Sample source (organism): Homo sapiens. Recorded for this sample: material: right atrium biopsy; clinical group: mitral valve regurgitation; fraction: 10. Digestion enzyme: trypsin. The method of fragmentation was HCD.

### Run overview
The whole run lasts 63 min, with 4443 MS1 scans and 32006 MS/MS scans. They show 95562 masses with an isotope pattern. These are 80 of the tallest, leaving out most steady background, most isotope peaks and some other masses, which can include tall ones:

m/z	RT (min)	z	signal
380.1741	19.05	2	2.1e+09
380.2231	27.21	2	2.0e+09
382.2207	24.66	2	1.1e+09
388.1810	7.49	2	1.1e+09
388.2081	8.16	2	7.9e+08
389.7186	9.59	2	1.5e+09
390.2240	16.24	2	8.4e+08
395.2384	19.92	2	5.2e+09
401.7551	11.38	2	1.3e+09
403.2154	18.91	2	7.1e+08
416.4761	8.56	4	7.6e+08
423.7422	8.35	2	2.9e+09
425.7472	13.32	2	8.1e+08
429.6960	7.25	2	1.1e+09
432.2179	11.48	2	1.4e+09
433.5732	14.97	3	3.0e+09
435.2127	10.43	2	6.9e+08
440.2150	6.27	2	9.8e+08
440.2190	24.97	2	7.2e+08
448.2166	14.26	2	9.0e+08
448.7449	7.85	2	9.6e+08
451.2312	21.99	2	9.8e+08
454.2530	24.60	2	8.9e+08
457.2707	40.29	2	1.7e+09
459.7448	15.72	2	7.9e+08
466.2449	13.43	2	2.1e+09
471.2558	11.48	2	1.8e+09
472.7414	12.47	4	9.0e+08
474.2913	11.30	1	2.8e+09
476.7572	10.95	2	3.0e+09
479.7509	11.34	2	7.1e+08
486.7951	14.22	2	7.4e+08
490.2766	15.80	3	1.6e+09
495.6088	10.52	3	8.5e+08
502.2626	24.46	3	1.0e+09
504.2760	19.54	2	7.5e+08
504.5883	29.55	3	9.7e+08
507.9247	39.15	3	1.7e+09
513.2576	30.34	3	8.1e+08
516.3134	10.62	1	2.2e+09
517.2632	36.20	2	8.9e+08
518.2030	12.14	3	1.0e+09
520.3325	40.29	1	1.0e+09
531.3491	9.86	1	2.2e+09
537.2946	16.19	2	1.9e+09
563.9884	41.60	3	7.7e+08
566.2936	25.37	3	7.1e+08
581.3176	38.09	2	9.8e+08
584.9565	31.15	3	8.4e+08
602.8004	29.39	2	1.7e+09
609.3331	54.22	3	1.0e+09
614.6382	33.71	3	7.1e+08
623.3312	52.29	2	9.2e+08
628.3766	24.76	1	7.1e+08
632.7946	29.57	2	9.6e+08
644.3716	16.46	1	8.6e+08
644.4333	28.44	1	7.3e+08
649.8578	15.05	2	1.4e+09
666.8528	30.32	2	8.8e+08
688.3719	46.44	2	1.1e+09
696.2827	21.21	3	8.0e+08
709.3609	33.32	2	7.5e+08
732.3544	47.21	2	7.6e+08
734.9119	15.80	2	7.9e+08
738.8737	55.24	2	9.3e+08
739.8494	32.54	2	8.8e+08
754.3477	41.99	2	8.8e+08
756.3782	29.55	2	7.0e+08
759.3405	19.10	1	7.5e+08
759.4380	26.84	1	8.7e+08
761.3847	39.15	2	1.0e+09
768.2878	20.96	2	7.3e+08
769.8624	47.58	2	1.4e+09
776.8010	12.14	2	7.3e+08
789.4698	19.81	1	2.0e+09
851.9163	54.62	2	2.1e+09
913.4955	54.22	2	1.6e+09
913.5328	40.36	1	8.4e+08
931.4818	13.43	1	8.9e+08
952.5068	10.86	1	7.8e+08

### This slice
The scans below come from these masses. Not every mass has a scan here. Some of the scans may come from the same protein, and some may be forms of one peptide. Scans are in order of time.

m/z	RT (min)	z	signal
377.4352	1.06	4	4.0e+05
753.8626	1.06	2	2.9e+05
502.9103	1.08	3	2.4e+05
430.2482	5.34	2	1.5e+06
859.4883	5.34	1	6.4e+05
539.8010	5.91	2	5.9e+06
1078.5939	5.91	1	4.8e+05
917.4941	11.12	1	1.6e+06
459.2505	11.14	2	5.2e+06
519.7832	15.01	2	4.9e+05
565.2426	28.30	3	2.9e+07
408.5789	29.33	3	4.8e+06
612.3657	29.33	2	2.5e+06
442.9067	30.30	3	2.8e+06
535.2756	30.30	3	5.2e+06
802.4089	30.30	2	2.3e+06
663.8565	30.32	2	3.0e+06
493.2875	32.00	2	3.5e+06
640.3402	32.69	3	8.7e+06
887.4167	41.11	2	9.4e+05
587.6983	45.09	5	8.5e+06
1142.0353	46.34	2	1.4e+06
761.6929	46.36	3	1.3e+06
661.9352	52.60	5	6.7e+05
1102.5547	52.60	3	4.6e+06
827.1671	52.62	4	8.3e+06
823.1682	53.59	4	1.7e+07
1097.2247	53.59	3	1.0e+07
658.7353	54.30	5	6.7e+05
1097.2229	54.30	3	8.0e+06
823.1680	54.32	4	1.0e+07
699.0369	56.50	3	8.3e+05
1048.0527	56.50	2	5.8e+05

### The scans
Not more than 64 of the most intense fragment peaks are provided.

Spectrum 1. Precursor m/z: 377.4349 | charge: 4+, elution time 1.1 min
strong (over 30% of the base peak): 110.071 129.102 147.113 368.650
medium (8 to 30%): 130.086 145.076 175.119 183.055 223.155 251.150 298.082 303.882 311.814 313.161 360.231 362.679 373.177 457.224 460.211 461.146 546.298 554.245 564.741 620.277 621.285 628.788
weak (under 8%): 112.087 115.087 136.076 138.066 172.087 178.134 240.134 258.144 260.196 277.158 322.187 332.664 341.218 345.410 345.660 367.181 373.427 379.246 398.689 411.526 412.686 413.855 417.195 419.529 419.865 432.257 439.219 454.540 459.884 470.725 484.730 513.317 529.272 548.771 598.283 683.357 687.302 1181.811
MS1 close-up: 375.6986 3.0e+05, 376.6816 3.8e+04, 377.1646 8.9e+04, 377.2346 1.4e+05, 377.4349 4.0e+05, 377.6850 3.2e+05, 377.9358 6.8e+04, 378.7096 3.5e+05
Sequences that fit:
#1 HLC[+57.0215]RPC[+57.0215]HNREK - 99%
Fragment assignments: {"110.07": "imm H", "112.09": "imm R-NH3", "129.10": "y1-H2O", "130.09": "y1-NH3", "147.11": "y1", "223.16": "a2", "251.15": "b2", "258.14": "y2-H2O", "373.18": "p-NH3⁴⁺", "373.43": "p-NH3⁴⁺ isotope", "412.69": "b6²⁺", "419.53": "y9³⁺", "419.87": "y9³⁺ isotope", "432.26": "y3", "457.22": "y10³⁺", "470.73": "y7²⁺", "529.27": "y4-NH3", "546.30": "y4", "548.77": "y8²⁺", "620.28": "y9-NH3²⁺", "628.79": "y9²⁺", "683.36": "y5"}

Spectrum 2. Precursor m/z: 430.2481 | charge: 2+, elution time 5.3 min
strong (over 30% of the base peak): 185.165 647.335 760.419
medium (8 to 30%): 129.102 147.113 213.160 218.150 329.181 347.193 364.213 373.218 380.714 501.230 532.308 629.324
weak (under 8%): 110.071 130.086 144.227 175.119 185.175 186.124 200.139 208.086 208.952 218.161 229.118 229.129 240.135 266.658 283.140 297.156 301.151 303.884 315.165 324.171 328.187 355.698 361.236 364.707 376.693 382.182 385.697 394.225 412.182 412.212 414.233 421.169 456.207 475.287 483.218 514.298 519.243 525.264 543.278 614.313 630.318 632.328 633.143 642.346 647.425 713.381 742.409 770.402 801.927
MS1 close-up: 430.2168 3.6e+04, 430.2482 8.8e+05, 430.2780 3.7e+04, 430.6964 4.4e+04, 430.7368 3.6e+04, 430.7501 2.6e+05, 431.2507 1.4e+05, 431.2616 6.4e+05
Sequences that fit:
#1 VLDGKEAK - 99%
Fragment assignments: {"129.10": "y1-H2O", "130.09": "y1-NH3", "147.11": "y1", "185.17": "a2", "186.12": "int(GK)", "200.14": "y2-H2O", "213.16": "b2", "218.15": "y2", "229.12": "int(LD)", "266.66": "y5²⁺", "301.15": "int(DGK)", "315.17": "y6-H2O²⁺", "324.17": "y6²⁺", "328.19": "b3", "329.18": "y3-H2O", "347.19": "y3", "380.71": "y7²⁺", "414.23": "int(LDGK)", "475.29": "y4", "514.30": "y5-H2O", "532.31": "y5", "629.32": "y6-H2O", "642.35": "b6", "647.34": "y6", "713.38": "b7", "742.41": "y7-H2O", "760.42": "y7"}

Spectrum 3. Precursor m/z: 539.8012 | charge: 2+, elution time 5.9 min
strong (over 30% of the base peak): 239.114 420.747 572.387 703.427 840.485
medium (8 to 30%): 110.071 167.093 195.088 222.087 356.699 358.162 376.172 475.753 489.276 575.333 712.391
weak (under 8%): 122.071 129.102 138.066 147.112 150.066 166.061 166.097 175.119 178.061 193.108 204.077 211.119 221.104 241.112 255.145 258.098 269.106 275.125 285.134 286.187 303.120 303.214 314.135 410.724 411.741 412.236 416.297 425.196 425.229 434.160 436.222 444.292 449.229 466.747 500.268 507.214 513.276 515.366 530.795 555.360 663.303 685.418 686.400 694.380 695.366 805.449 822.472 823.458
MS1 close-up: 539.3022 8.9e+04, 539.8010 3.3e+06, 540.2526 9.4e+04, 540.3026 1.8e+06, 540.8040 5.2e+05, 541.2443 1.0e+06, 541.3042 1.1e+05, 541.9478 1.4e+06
Sequences that fit:
#1 THHMGVIRK - 99%
Fragment assignments: {"110.07": "imm H", "129.10": "y1-H2O", "147.11": "y1", "211.12": "a2", "221.10": "b2-H2O", "239.11": "b2", "241.11": "int(HM-CO)", "269.11": "int(HM)", "275.13": "int(HH)", "286.19": "y2-NH3", "303.21": "y2", "358.16": "b3-H2O", "376.17": "b3", "412.24": "y7-NH3²⁺", "416.30": "y3", "420.75": "y7²⁺", "425.20": "int(HMGV)", "466.75": "b8²⁺", "489.28": "y8²⁺", "507.21": "b4", "515.37": "y4", "530.80": "p-H2O²⁺", "555.36": "y5-NH3", "572.39": "y5", "663.30": "b6", "686.40": "y6-NH3", "703.43": "y6", "823.46": "y7-NH3", "840.49": "y7"}

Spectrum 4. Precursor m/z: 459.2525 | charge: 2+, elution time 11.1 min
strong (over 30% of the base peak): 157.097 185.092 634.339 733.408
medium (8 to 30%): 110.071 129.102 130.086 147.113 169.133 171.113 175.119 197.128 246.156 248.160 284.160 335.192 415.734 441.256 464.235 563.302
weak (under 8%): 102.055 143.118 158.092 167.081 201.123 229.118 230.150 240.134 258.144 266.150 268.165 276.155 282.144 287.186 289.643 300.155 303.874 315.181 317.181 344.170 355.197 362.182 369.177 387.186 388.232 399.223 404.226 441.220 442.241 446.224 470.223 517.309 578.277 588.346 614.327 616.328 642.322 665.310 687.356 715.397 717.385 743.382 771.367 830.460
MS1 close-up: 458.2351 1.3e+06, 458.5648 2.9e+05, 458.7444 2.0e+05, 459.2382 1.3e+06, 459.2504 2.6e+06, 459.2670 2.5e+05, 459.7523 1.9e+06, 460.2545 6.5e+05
Sequences that fit:
#1 SPVAVQ[+0.9840]STK - 99%
Fragment assignments: {"129.10": "y1-H2O", "130.09": "y1-NH3", "143.12": "int(VA-CO)", "147.11": "y1", "157.10": "a2", "167.08": "b2-H2O", "169.13": "int(PV-CO)", "171.11": "int(VA)", "185.09": "b2", "197.13": "int(PV)", "201.12": "int(VQ[+0.9840]-CO)", "229.12": "int(VQ[+0.9840])", "230.15": "y2-H2O", "248.16": "y2", "266.15": "b3-H2O", "268.17": "int(PVA)", "284.16": "b3", "300.16": "int(AVQ[+0.9840])", "317.18": "y3-H2O", "335.19": "y3", "355.20": "b4", "387.19": "int(AVQ[+0.9840]S)", "399.22": "int(VAVQ[+0.9840])", "415.73": "y8²⁺", "446.22": "y4-H2O", "464.24": "y4", "563.30": "y5", "616.33": "y6-H2O", "634.34": "y6", "715.40": "y7-H2O", "733.41": "y7", "830.46": "y8"}

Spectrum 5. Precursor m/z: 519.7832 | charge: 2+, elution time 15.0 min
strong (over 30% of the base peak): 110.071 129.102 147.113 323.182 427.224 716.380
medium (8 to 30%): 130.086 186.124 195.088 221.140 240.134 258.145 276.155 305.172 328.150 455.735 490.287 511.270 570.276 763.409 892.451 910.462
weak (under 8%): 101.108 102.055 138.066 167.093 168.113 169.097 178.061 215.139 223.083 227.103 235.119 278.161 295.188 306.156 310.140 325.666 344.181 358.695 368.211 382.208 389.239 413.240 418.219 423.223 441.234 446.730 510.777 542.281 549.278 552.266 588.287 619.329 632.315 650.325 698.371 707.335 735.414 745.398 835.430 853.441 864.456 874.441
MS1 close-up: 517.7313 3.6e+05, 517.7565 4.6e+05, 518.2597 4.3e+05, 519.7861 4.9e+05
Sequences that fit:
#1 KGHPETLEK - 99%
Fragment assignments: {"101.11": "a1", "102.06": "imm E", "110.07": "imm H", "129.10": "y1-H2O", "130.09": "y1-NH3", "147.11": "y1", "167.09": "int(GH-CO)", "168.11": "b2-H2O", "169.10": "b2-NH3", "186.12": "b2", "195.09": "int(GH)", "215.14": "int(TL)", "227.10": "int(PE)", "235.12": "int(HP)", "258.15": "y2-H2O", "276.16": "y2", "295.19": "a3", "305.17": "b3-H2O", "306.16": "b3-NH3", "310.14": "int(PET-H2O)", "323.18": "b3", "325.67": "b6²⁺", "328.15": "int(PET)", "344.18": "int(ETL)", "358.70": "y6²⁺", "382.21": "b7²⁺", "389.24": "y3", "418.22": "y7-H2O²⁺", "427.22": "y7²⁺", "441.23": "int(PETL)", "446.73": "b8²⁺", "455.74": "y8²⁺", "490.29": "y4", "510.78": "p-H2O²⁺", "511.27": "p-NH3²⁺", "549.28": "b5", "570.28": "int(PETLE)", "619.33": "y5", "632.32": "b6-H2O", "650.33": "b6", "698.37": "y6-H2O", "716.38": "y6", "735.41": "a7", "745.40": "b7-H2O", "763.41": "b7", "835.43": "y7-H2O", "853.44": "y7", "864.46": "a8", "874.44": "b8-H2O", "892.45": "b8", "910.46": "y8"}

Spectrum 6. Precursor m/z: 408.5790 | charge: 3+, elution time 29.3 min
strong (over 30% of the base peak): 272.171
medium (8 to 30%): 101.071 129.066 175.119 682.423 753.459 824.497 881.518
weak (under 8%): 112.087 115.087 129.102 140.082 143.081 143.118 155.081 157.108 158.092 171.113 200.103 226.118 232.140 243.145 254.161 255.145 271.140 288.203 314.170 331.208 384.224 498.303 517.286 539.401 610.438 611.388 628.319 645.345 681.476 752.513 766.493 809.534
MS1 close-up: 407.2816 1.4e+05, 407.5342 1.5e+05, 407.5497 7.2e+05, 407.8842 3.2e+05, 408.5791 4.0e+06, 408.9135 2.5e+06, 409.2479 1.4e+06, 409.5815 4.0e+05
Sequences that fit:
#1 AGAAAILIRDPR - 90%
Fragment assignments: {"101.07": "a2", "112.09": "imm R-NH3", "115.09": "int(AA-CO)", "129.07": "b2", "143.08": "int(AA)", "157.11": "y1-H2O", "158.09": "y1-NH3", "175.12": "y1", "200.10": "b3", "243.15": "a4", "254.16": "y2-H2O", "255.15": "y2-NH3", "271.14": "b4", "272.17": "y2", "498.30": "int(LIRD)"}

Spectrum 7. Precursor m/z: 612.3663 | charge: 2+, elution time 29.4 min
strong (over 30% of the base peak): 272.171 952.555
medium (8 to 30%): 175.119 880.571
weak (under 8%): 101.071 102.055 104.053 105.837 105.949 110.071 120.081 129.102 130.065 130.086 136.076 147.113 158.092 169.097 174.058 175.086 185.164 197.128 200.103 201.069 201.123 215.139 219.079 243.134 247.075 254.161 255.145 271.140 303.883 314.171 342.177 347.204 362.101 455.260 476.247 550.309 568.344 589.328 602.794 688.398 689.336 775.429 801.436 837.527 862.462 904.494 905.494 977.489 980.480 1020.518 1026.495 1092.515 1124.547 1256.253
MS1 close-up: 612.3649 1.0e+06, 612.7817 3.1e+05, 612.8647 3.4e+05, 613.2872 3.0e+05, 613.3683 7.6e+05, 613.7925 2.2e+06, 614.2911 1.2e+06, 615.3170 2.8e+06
The same neutral mass as scan 6, at another charge and at about the same time. The peaks in common include that scan's b3, b4, y1 and y2.
Sequences that fit:
#1 AGAAAILIRDPR - 99%
Fragment assignments: {"101.07": "a2", "158.09": "y1-NH3", "175.12": "y1", "200.10": "b3", "254.16": "y2-H2O", "255.15": "y2-NH3", "271.14": "b4", "272.17": "y2", "342.18": "b5", "455.26": "b6", "568.34": "b7", "837.53": "b9", "952.56": "b10"}
Probably mixed in: MDDSSVLEATR, charge 2, m/z 612.28; its peaks: b2 247.08, y3 347.20, b3 362.10, y4 476.25, y5 589.33, y6 688.40, y7 775.43, y8 862.46, y9 977.49, y10 1092.52

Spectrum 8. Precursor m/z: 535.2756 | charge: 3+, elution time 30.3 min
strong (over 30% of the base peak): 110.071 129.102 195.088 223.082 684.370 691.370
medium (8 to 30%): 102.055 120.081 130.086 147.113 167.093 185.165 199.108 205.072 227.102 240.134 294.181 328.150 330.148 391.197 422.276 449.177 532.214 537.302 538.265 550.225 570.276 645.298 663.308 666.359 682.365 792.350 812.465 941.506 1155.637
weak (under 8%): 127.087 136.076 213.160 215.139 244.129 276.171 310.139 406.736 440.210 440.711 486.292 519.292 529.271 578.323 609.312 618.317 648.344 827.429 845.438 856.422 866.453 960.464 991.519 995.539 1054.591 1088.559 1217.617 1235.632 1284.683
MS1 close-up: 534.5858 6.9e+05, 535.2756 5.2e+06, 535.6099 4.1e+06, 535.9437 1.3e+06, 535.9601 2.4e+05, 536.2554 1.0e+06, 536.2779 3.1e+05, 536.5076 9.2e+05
Sequences that fit:
#1 [+27.9949]-GHPETLEKFDKFK - 90%
Fragment assignments: {"102.06": "imm E", "110.07": "imm H", "120.08": "imm F", "129.10": "y1-H2O", "130.09": "y1-NH3", "147.11": "y1", "195.09": "a2", "199.11": "int(PE-CO)", "205.07": "b2-H2O", "215.14": "int(TL)", "223.08": "b2", "227.10": "int(PE)", "244.13": "int(DK)", "276.17": "y2-H2O", "294.18": "y2", "310.14": "int(PET-H2O)", "328.15": "int(PET)", "391.20": "int(KFD)", "406.74": "y6²⁺", "422.28": "y3", "449.18": "b4", "519.29": "y4-H2O", "529.27": "p-H2O³⁺", "532.21": "b5-H2O", "537.30": "y4", "538.27": "int(FDKF)", "550.23": "b5", "570.28": "int(PETLE)", "578.32": "y9²⁺", "645.30": "b6-H2O", "663.31": "b6", "666.36": "y5-H2O", "682.37": "y11-H2O²⁺", "684.37": "y5", "691.37": "y11²⁺", "792.35": "b7", "812.47": "y6", "941.51": "y7", "1054.59": "y8", "1155.64": "y9", "1284.68": "y10"}

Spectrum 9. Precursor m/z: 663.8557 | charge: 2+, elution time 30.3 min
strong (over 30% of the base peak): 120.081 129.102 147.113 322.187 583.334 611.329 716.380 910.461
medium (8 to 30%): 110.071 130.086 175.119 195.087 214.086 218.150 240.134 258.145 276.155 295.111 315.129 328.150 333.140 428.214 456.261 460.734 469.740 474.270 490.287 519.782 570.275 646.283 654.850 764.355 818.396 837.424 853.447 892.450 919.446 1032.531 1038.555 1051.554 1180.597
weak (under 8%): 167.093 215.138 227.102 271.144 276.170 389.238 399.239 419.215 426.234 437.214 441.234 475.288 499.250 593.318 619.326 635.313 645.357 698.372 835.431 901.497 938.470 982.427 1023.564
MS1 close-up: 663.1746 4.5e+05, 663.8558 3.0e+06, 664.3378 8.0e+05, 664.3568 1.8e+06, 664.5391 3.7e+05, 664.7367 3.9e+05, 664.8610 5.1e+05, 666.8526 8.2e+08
Against scan 5, the neutral mass is about 288.14 Da heavier. Recurring here: that scan's y1, y2, y3, y4, y5, y6, y7 and y8. Shifted by that mass, divided by the ion's charge: scan 5's b2 to 474.27 (b4 here), b3 to 611.33 (b5 here), b5 to 837.42 (b7 here), b6 to 938.47 (b8 here), b6²⁺ to 469.74 (b8²⁺ here).
Sequences that fit:
#1 [+27.9949]-LFKGHPETLEK - 90%
Fragment assignments: {"110.07": "imm H", "120.08": "imm F", "129.10": "y1-H2O", "130.09": "y1-NH3", "147.11": "y1", "167.09": "int(GH-CO)", "195.09": "int(GH)", "215.14": "int(TL)", "227.10": "int(PE)", "258.15": "y2-H2O", "271.14": "b2-H2O", "276.16": "y2", "276.17": "int(FK)", "328.15": "int(PET)", "389.24": "y3", "399.24": "b3-H2O", "419.22": "b7²⁺", "441.23": "int(PETL)", "456.26": "b4-H2O", "460.73": "b8-H2O²⁺", "469.74": "b8²⁺", "474.27": "b4", "490.29": "y4", "519.78": "y9²⁺", "570.28": "int(PETLE)", "583.33": "a5", "593.32": "y10²⁺", "611.33": "b5", "619.33": "y5", "654.85": "p-H2O²⁺", "698.37": "y6-H2O", "716.38": "y6", "835.43": "y7-H2O", "837.42": "b7", "853.45": "y7", "892.45": "y8-H2O", "910.46": "y8", "938.47": "b8", "1023.56": "a9", "1038.56": "y9", "1051.55": "b9", "1180.60": "b10"}

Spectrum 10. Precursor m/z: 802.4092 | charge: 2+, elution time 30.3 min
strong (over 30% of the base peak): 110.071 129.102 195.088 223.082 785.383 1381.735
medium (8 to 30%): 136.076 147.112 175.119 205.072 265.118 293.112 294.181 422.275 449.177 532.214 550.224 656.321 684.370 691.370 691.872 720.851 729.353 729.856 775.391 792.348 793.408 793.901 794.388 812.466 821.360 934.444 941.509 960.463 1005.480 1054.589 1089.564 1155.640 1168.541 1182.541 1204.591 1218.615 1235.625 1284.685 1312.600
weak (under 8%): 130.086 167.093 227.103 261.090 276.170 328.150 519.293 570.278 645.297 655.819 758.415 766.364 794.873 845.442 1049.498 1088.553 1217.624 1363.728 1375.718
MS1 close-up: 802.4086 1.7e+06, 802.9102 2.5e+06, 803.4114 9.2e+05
Same neutral mass as scan 8, at another charge and at about the same time. Shared peaks include scan 8's y3, y5, y6, y7, y8, y9, y10 and y11²⁺.
Sequences that fit:
#1 [+27.9949]-GHPETLEKFDKFK - 85%
Fragment assignments: {"110.07": "imm H", "129.10": "y1-H2O", "130.09": "y1-NH3", "147.11": "y1", "195.09": "a2", "205.07": "b2-H2O", "223.08": "b2", "227.10": "int(PE)", "276.17": "y2-H2O", "294.18": "y2", "328.15": "int(PET)", "422.28": "y3", "449.18": "b4", "519.29": "y4-H2O", "532.21": "b5-H2O", "550.22": "b5", "570.28": "int(PETLE)", "645.30": "b6-H2O", "655.82": "b11²⁺", "656.32": "b11²⁺ isotope", "684.37": "y5", "691.37": "y11²⁺", "691.87": "y11²⁺ isotope", "729.35": "b12²⁺", "729.86": "b12²⁺ isotope", "792.35": "b7", "793.41": "p-H2O²⁺", "793.90": "p-NH3²⁺", "812.47": "y6", "941.51": "y7", "1049.50": "b9-H2O", "1054.59": "y8", "1155.64": "y9", "1182.54": "b10", "1284.69": "y10", "1363.73": "y11-H2O", "1381.74": "y11"}

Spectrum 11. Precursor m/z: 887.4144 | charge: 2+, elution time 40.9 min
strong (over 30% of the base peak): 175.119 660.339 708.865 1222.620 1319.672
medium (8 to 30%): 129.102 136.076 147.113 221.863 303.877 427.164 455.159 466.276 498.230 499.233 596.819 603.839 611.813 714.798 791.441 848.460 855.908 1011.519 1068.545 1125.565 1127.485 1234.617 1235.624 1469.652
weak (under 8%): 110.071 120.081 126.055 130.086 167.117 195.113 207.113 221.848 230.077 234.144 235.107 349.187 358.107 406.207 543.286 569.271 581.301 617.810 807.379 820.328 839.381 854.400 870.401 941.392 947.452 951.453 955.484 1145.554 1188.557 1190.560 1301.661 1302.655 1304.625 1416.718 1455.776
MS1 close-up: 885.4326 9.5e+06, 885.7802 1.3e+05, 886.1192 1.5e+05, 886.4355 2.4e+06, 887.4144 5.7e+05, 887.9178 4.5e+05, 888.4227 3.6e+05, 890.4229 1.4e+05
Sequences that fit:
#1 [-17.0265]-QDMPPPGGYGPIDYKR - 99%
Fragment assignments: {"136.08": "imm Y", "167.12": "int(PP-CO)", "175.12": "y1", "195.11": "int(PP)", "349.19": "int(PPPG)", "358.11": "b3", "406.21": "int(PPPGG)", "427.16": "a4", "455.16": "b4", "466.28": "y3", "569.27": "int(PPPGGY)", "581.30": "y4", "611.81": "y11²⁺", "660.34": "y12²⁺", "708.87": "y13²⁺", "791.44": "y6", "848.46": "y7", "1011.52": "y8", "1068.55": "y9", "1125.57": "y10", "1222.62": "y11", "1301.66": "y12-H2O", "1302.66": "y12-NH3", "1319.67": "y12", "1416.72": "y13"}

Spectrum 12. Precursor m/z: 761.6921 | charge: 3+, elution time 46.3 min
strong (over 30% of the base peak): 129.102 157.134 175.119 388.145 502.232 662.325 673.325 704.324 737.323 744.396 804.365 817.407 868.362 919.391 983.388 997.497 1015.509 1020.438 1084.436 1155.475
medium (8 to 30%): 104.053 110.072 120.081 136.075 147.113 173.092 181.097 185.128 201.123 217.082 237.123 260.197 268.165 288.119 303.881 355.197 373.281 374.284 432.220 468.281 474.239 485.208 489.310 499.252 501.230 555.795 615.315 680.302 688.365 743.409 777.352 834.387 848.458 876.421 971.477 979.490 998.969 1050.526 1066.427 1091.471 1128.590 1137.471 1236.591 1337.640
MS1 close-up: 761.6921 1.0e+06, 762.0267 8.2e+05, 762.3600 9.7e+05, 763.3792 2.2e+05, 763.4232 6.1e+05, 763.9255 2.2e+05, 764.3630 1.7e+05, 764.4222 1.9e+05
Sequences that fit:
#1 IPSAVGYQ[+0.9840]PTLATDMGTM[+15.9949]QER - 98%
Fragment assignments: {"104.05": "imm M", "136.08": "imm Y", "175.12": "y1", "288.12": "int(ATD)", "355.20": "int(PSAV)", "432.22": "y3", "468.28": "b5", "673.33": "y6-CH4SO", "680.30": "y5", "688.37": "b7", "737.32": "y6", "804.37": "y7-CH4SO", "817.41": "b8", "868.36": "y7", "919.39": "y8-CH4SO", "983.39": "y8", "997.50": "b10-H2O", "1015.51": "b10", "1020.44": "y9-CH4SO", "1066.43": "y9-H2O", "1084.44": "y9", "1091.47": "y10-CH4SO", "1128.59": "b11", "1137.47": "y10-H2O", "1155.48": "y10"}

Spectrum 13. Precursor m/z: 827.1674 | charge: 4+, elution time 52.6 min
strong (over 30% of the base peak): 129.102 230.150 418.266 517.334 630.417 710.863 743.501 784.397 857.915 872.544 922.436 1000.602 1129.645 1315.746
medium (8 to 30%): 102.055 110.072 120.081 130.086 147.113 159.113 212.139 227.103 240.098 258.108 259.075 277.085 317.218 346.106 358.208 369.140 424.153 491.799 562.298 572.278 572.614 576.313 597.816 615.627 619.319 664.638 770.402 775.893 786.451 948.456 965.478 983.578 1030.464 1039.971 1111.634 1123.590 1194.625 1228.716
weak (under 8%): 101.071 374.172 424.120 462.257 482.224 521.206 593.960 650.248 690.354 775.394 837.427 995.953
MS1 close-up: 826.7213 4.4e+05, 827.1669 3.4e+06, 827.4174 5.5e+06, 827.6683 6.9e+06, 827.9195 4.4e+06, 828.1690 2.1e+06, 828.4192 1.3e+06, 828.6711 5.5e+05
Sequences that fit:
#1 TKQFAPIHAEAPEFM[+15.9949]EM[+15.9949]SVEQEILVTGIK - 99%
Fragment assignments: {"101.07": "imm Q", "102.06": "imm E", "110.07": "imm H", "120.08": "imm F", "129.10": "y1-H2O", "130.09": "y1-NH3", "147.11": "y1", "159.11": "y3²⁺", "212.14": "b2-H2O", "227.10": "int(PE)", "230.15": "b2", "240.10": "int(EQ-H2O)", "258.11": "int(EQ)", "259.08": "int(M[+15.9949]E-H2O)", "277.09": "int(M[+15.9949]E)", "317.22": "y3", "358.21": "b3", "374.17": "int(PEF)", "418.27": "y4", "424.12": "int(M[+15.9949]EM[+15.9949])", "424.15": "int(EFM[+15.9949])", "462.26": "b8²⁺", "491.80": "y9-H2O²⁺", "517.33": "y5", "521.21": "int(PEFM[+15.9949])", "562.30": "b10²⁺", "572.28": "b15³⁺", "572.61": "b15³⁺ isotope", "576.31": "b5", "597.82": "b11²⁺", "619.32": "int(PIHAEA)", "630.42": "y6", "650.25": "int(PEFM[+15.9949]E)", "710.86": "b13²⁺", "743.50": "y7", "775.39": "b14-H2O²⁺", "775.89": "b14-H2O²⁺ isotope", "784.40": "b14²⁺", "786.45": "b7", "857.92": "b15²⁺", "872.54": "y8", "922.44": "b16²⁺", "983.58": "y9-NH3", "995.95": "b17²⁺", "1000.60": "y9", "1030.46": "b18-H2O²⁺", "1111.63": "y10-H2O", "1123.59": "b10", "1129.65": "y10", "1194.63": "b11", "1228.72": "y11", "1315.75": "y12"}

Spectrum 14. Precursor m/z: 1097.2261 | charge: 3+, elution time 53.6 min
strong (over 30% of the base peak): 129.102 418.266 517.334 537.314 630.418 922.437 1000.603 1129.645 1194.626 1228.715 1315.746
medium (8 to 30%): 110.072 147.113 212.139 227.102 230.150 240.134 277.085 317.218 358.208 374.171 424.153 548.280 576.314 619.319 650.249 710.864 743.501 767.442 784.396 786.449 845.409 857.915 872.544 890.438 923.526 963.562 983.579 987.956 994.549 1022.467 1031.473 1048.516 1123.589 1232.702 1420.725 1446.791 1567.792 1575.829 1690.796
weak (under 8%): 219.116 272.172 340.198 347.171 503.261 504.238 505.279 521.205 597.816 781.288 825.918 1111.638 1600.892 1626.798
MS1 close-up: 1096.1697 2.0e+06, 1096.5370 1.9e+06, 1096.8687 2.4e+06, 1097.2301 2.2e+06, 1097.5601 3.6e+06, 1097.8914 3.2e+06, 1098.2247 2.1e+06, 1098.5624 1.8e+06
Relative to scan 13, this peptide measures about 15.98 Da lighter. Shared peaks include scan 13's y5, y6, y7, y8, y9, y10, y11 and y12. Shifted by that mass, divided by the ion's charge: scan 13's b17²⁺ to 987.96.
Sequences that fit:
#1 TKQFAPIHAEAPEFM[+15.9949]EMSVEQEILVTGIK - 99%
Fragment assignments: {"110.07": "imm H", "129.10": "y1-H2O", "147.11": "y1", "212.14": "b2-H2O", "227.10": "int(PE)", "230.15": "b2", "277.09": "int(M[+15.9949]E)", "317.22": "y3", "340.20": "b3-H2O", "347.17": "int(QFA)", "358.21": "b3", "374.17": "int(PEF)", "418.27": "y4", "424.15": "int(EFM[+15.9949])", "505.28": "b4", "517.33": "y5", "521.21": "int(PEFM[+15.9949])", "548.28": "int(PIHAE)", "576.31": "b5", "597.82": "b11²⁺", "619.32": "int(PIHAEA)", "630.42": "y6", "650.25": "int(PEFM[+15.9949]E)", "710.86": "b13²⁺", "743.50": "y7", "781.29": "int(PEFM[+15.9949]EM)", "784.40": "b14²⁺", "786.45": "b7", "857.92": "b15²⁺", "872.54": "y8", "922.44": "b16²⁺", "983.58": "y9-NH3", "987.96": "b17²⁺", "994.55": "b9", "1000.60": "y9", "1022.47": "b18-H2O²⁺", "1031.47": "b18²⁺", "1048.52": "y18²⁺", "1111.64": "y10-H2O", "1123.59": "b10", "1129.65": "y10", "1194.63": "b11", "1228.72": "y11", "1315.75": "y12", "1420.73": "b13", "1446.79": "y13", "1567.79": "b14", "1575.83": "y14"}

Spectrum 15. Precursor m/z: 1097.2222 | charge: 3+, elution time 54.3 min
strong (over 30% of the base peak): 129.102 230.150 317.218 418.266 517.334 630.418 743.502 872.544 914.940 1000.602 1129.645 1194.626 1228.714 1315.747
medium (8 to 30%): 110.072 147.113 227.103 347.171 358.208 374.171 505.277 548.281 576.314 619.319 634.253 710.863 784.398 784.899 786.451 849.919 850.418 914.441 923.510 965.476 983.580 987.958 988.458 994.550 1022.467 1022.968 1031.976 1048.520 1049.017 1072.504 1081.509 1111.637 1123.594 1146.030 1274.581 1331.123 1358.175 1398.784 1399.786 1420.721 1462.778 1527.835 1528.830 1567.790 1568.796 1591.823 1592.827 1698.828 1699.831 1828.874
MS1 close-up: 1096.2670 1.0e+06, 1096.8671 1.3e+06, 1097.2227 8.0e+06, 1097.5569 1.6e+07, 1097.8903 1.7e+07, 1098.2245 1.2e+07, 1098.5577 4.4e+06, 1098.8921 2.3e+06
The same precursor as scan 14. A modification may sit on another residue here, which would move the fragments between the two sites. The peaks in common include that scan's y6, y7, y8, y9, y10, y11, y12 and y18²⁺.
Sequences that fit:
#1 TKQFAPIHAEAPEFMEM[+15.9949]SVEQEILVTGIK - 99%
Fragment assignments: {"110.07": "imm H", "129.10": "y1-H2O", "147.11": "y1", "227.10": "int(PE)", "230.15": "b2", "317.22": "y3", "347.17": "int(QFA)", "358.21": "b3", "374.17": "int(PEF)", "418.27": "y4", "505.28": "b4", "517.33": "y5", "548.28": "int(PIHAE)", "576.31": "b5", "619.32": "int(PIHAEA)", "630.42": "y6", "634.25": "int(PEFME)", "710.86": "b13²⁺", "743.50": "y7", "784.40": "b14²⁺", "784.90": "b14²⁺ isotope", "786.45": "b7", "849.92": "b15²⁺", "850.42": "b15²⁺ isotope", "872.54": "y8", "914.44": "b16²⁺", "914.94": "b16²⁺ isotope", "923.51": "b8", "983.58": "y9-NH3", "987.96": "b17²⁺", "988.46": "b17²⁺ isotope", "994.55": "b9", "1000.60": "y9", "1022.47": "b18-H2O²⁺", "1022.97": "b18-NH3²⁺", "1048.52": "y18²⁺", "1049.02": "y18²⁺ isotope", "1072.50": "b19-NH3²⁺", "1111.64": "y10-H2O", "1123.59": "b10", "1129.65": "y10", "1194.63": "b11", "1228.71": "y11", "1315.75": "y12", "1398.78": "y13-CH4SO", "1399.79": "y13-CH4SO isotope", "1420.72": "b13", "1462.78": "y13", "1527.84": "y14-CH4SO", "1528.83": "y14-CH4SO isotope", "1567.79": "b14", "1568.80": "b14 isotope", "1591.82": "y14", "1592.83": "y14 isotope", "1698.83": "b15", "1699.83": "b15 isotope"}

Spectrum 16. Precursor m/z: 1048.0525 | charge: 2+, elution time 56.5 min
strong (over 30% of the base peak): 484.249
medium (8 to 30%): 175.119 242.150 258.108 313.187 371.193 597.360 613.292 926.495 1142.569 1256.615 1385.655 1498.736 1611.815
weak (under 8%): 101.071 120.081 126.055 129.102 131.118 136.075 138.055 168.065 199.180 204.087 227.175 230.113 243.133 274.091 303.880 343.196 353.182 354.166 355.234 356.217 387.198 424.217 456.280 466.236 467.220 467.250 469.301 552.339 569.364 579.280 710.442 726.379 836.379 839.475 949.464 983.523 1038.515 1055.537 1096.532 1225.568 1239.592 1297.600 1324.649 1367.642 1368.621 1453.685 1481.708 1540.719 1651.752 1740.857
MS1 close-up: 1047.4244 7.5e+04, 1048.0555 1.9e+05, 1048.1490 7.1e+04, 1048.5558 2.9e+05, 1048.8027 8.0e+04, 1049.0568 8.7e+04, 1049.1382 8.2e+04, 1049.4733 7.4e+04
Sequences that fit:
#1 LLQEILENSESLLEPPDR - 99%
Fragment assignments: {"101.07": "imm Q", "175.12": "y1", "199.18": "a2", "227.18": "b2", "230.11": "int(QE-CO)", "242.15": "int(LQ)", "243.13": "int(EI)", "258.11": "int(QE)", "353.18": "int(LQE-H2O)", "355.23": "b3", "356.22": "int(EIL)", "371.19": "int(LQE)", "387.20": "y3", "466.24": "y4-H2O", "467.22": "y4-NH3", "467.25": "b4-NH3", "484.25": "y4", "569.36": "a5", "597.36": "b5", "613.29": "y5", "710.44": "b6", "726.38": "y6", "839.48": "b7", "926.50": "y8", "1038.52": "y9-NH3", "1055.54": "y9", "1142.57": "y10", "1239.59": "b11-NH3", "1367.64": "y12-H2O", "1368.62": "y12-NH3", "1385.66": "y12", "1481.71": "y13-NH3", "1498.74": "y13", "1740.86": "y15"}

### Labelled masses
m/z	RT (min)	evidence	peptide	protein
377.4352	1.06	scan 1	HLC[+57.0215]RPC[+57.0215]HNREK	LIMS2 (or a close relative)
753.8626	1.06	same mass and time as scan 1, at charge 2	HLC[+57.0215]RPC[+57.0215]HNREK	LIMS2 (or a close relative)
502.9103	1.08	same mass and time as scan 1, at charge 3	HLC[+57.0215]RPC[+57.0215]HNREK	LIMS2 (or a close relative)
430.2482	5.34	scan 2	VLDGKEAK	AUH
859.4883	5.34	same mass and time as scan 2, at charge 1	VLDGKEAK	AUH
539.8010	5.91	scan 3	THHMGVIRK	IBA57
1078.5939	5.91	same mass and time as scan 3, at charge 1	THHMGVIRK	IBA57
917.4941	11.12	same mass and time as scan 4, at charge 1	SPVAVQ[+0.9840]STK	ECH1
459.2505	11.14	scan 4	SPVAVQ[+0.9840]STK	ECH1
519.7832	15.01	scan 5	KGHPETLEK	MB
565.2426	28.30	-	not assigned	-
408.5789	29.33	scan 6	AGAAAILIRDPR	IBA57
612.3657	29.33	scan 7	AGAAAILIRDPR	IBA57
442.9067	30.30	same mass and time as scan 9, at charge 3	[+27.9949]-LFKGHPETLEK	MB
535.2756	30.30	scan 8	[+27.9949]-GHPETLEKFDKFK	MB
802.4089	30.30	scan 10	[+27.9949]-GHPETLEKFDKFK	MB
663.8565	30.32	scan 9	[+27.9949]-LFKGHPETLEK	MB
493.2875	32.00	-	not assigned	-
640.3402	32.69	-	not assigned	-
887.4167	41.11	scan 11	[-17.0265]-QDMPPPGGYGPIDYKR	NDUFA13
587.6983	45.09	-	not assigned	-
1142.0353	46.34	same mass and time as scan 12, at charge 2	IPSAVGYQ[+0.9840]PTLATDMGTM[+15.9949]QER	ATP5F1B
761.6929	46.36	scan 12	IPSAVGYQ[+0.9840]PTLATDMGTM[+15.9949]QER	ATP5F1B
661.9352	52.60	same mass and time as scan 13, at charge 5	TKQFAPIHAEAPEFM[+15.9949]EM[+15.9949]SVEQEILVTGIK	ATP5F1B
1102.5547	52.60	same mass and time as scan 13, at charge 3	TKQFAPIHAEAPEFM[+15.9949]EM[+15.9949]SVEQEILVTGIK	ATP5F1B
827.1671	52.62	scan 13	TKQFAPIHAEAPEFM[+15.9949]EM[+15.9949]SVEQEILVTGIK	ATP5F1B
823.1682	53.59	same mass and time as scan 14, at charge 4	TKQFAPIHAEAPEFM[+15.9949]EMSVEQEILVTGIK	ATP5F1B
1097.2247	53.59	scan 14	TKQFAPIHAEAPEFM[+15.9949]EMSVEQEILVTGIK	ATP5F1B
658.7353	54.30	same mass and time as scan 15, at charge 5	TKQFAPIHAEAPEFMEM[+15.9949]SVEQEILVTGIK	ATP5F1B
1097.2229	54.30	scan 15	TKQFAPIHAEAPEFMEM[+15.9949]SVEQEILVTGIK	ATP5F1B
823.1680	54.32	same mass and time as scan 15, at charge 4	TKQFAPIHAEAPEFMEM[+15.9949]SVEQEILVTGIK	ATP5F1B
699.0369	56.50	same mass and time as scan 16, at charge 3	LLQEILENSESLLEPPDR	JPH2
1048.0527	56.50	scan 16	LLQEILENSESLLEPPDR	JPH2

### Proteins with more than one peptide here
- Scans 3, 6 and 7: 2 peptides of Iron-sulfur cluster assembly factor IBA57, mitochondrial (IBA57, Q5T440). These scans cover residues 179-190 and 269-277 of its 356 residues.
- Scans 5, 8, 9 and 10: 3 peptides of Myoglobin (MB, P02144). These scans cover residues 33-48 of its 154 residues.
- Scans 12, 13, 14 and 15: 2 peptides of ATP synthase F(1) complex subunit beta, mitochondrial (ATP5F1B, P06576). These scans cover residues 160-188 and 325-345 of its 529 residues.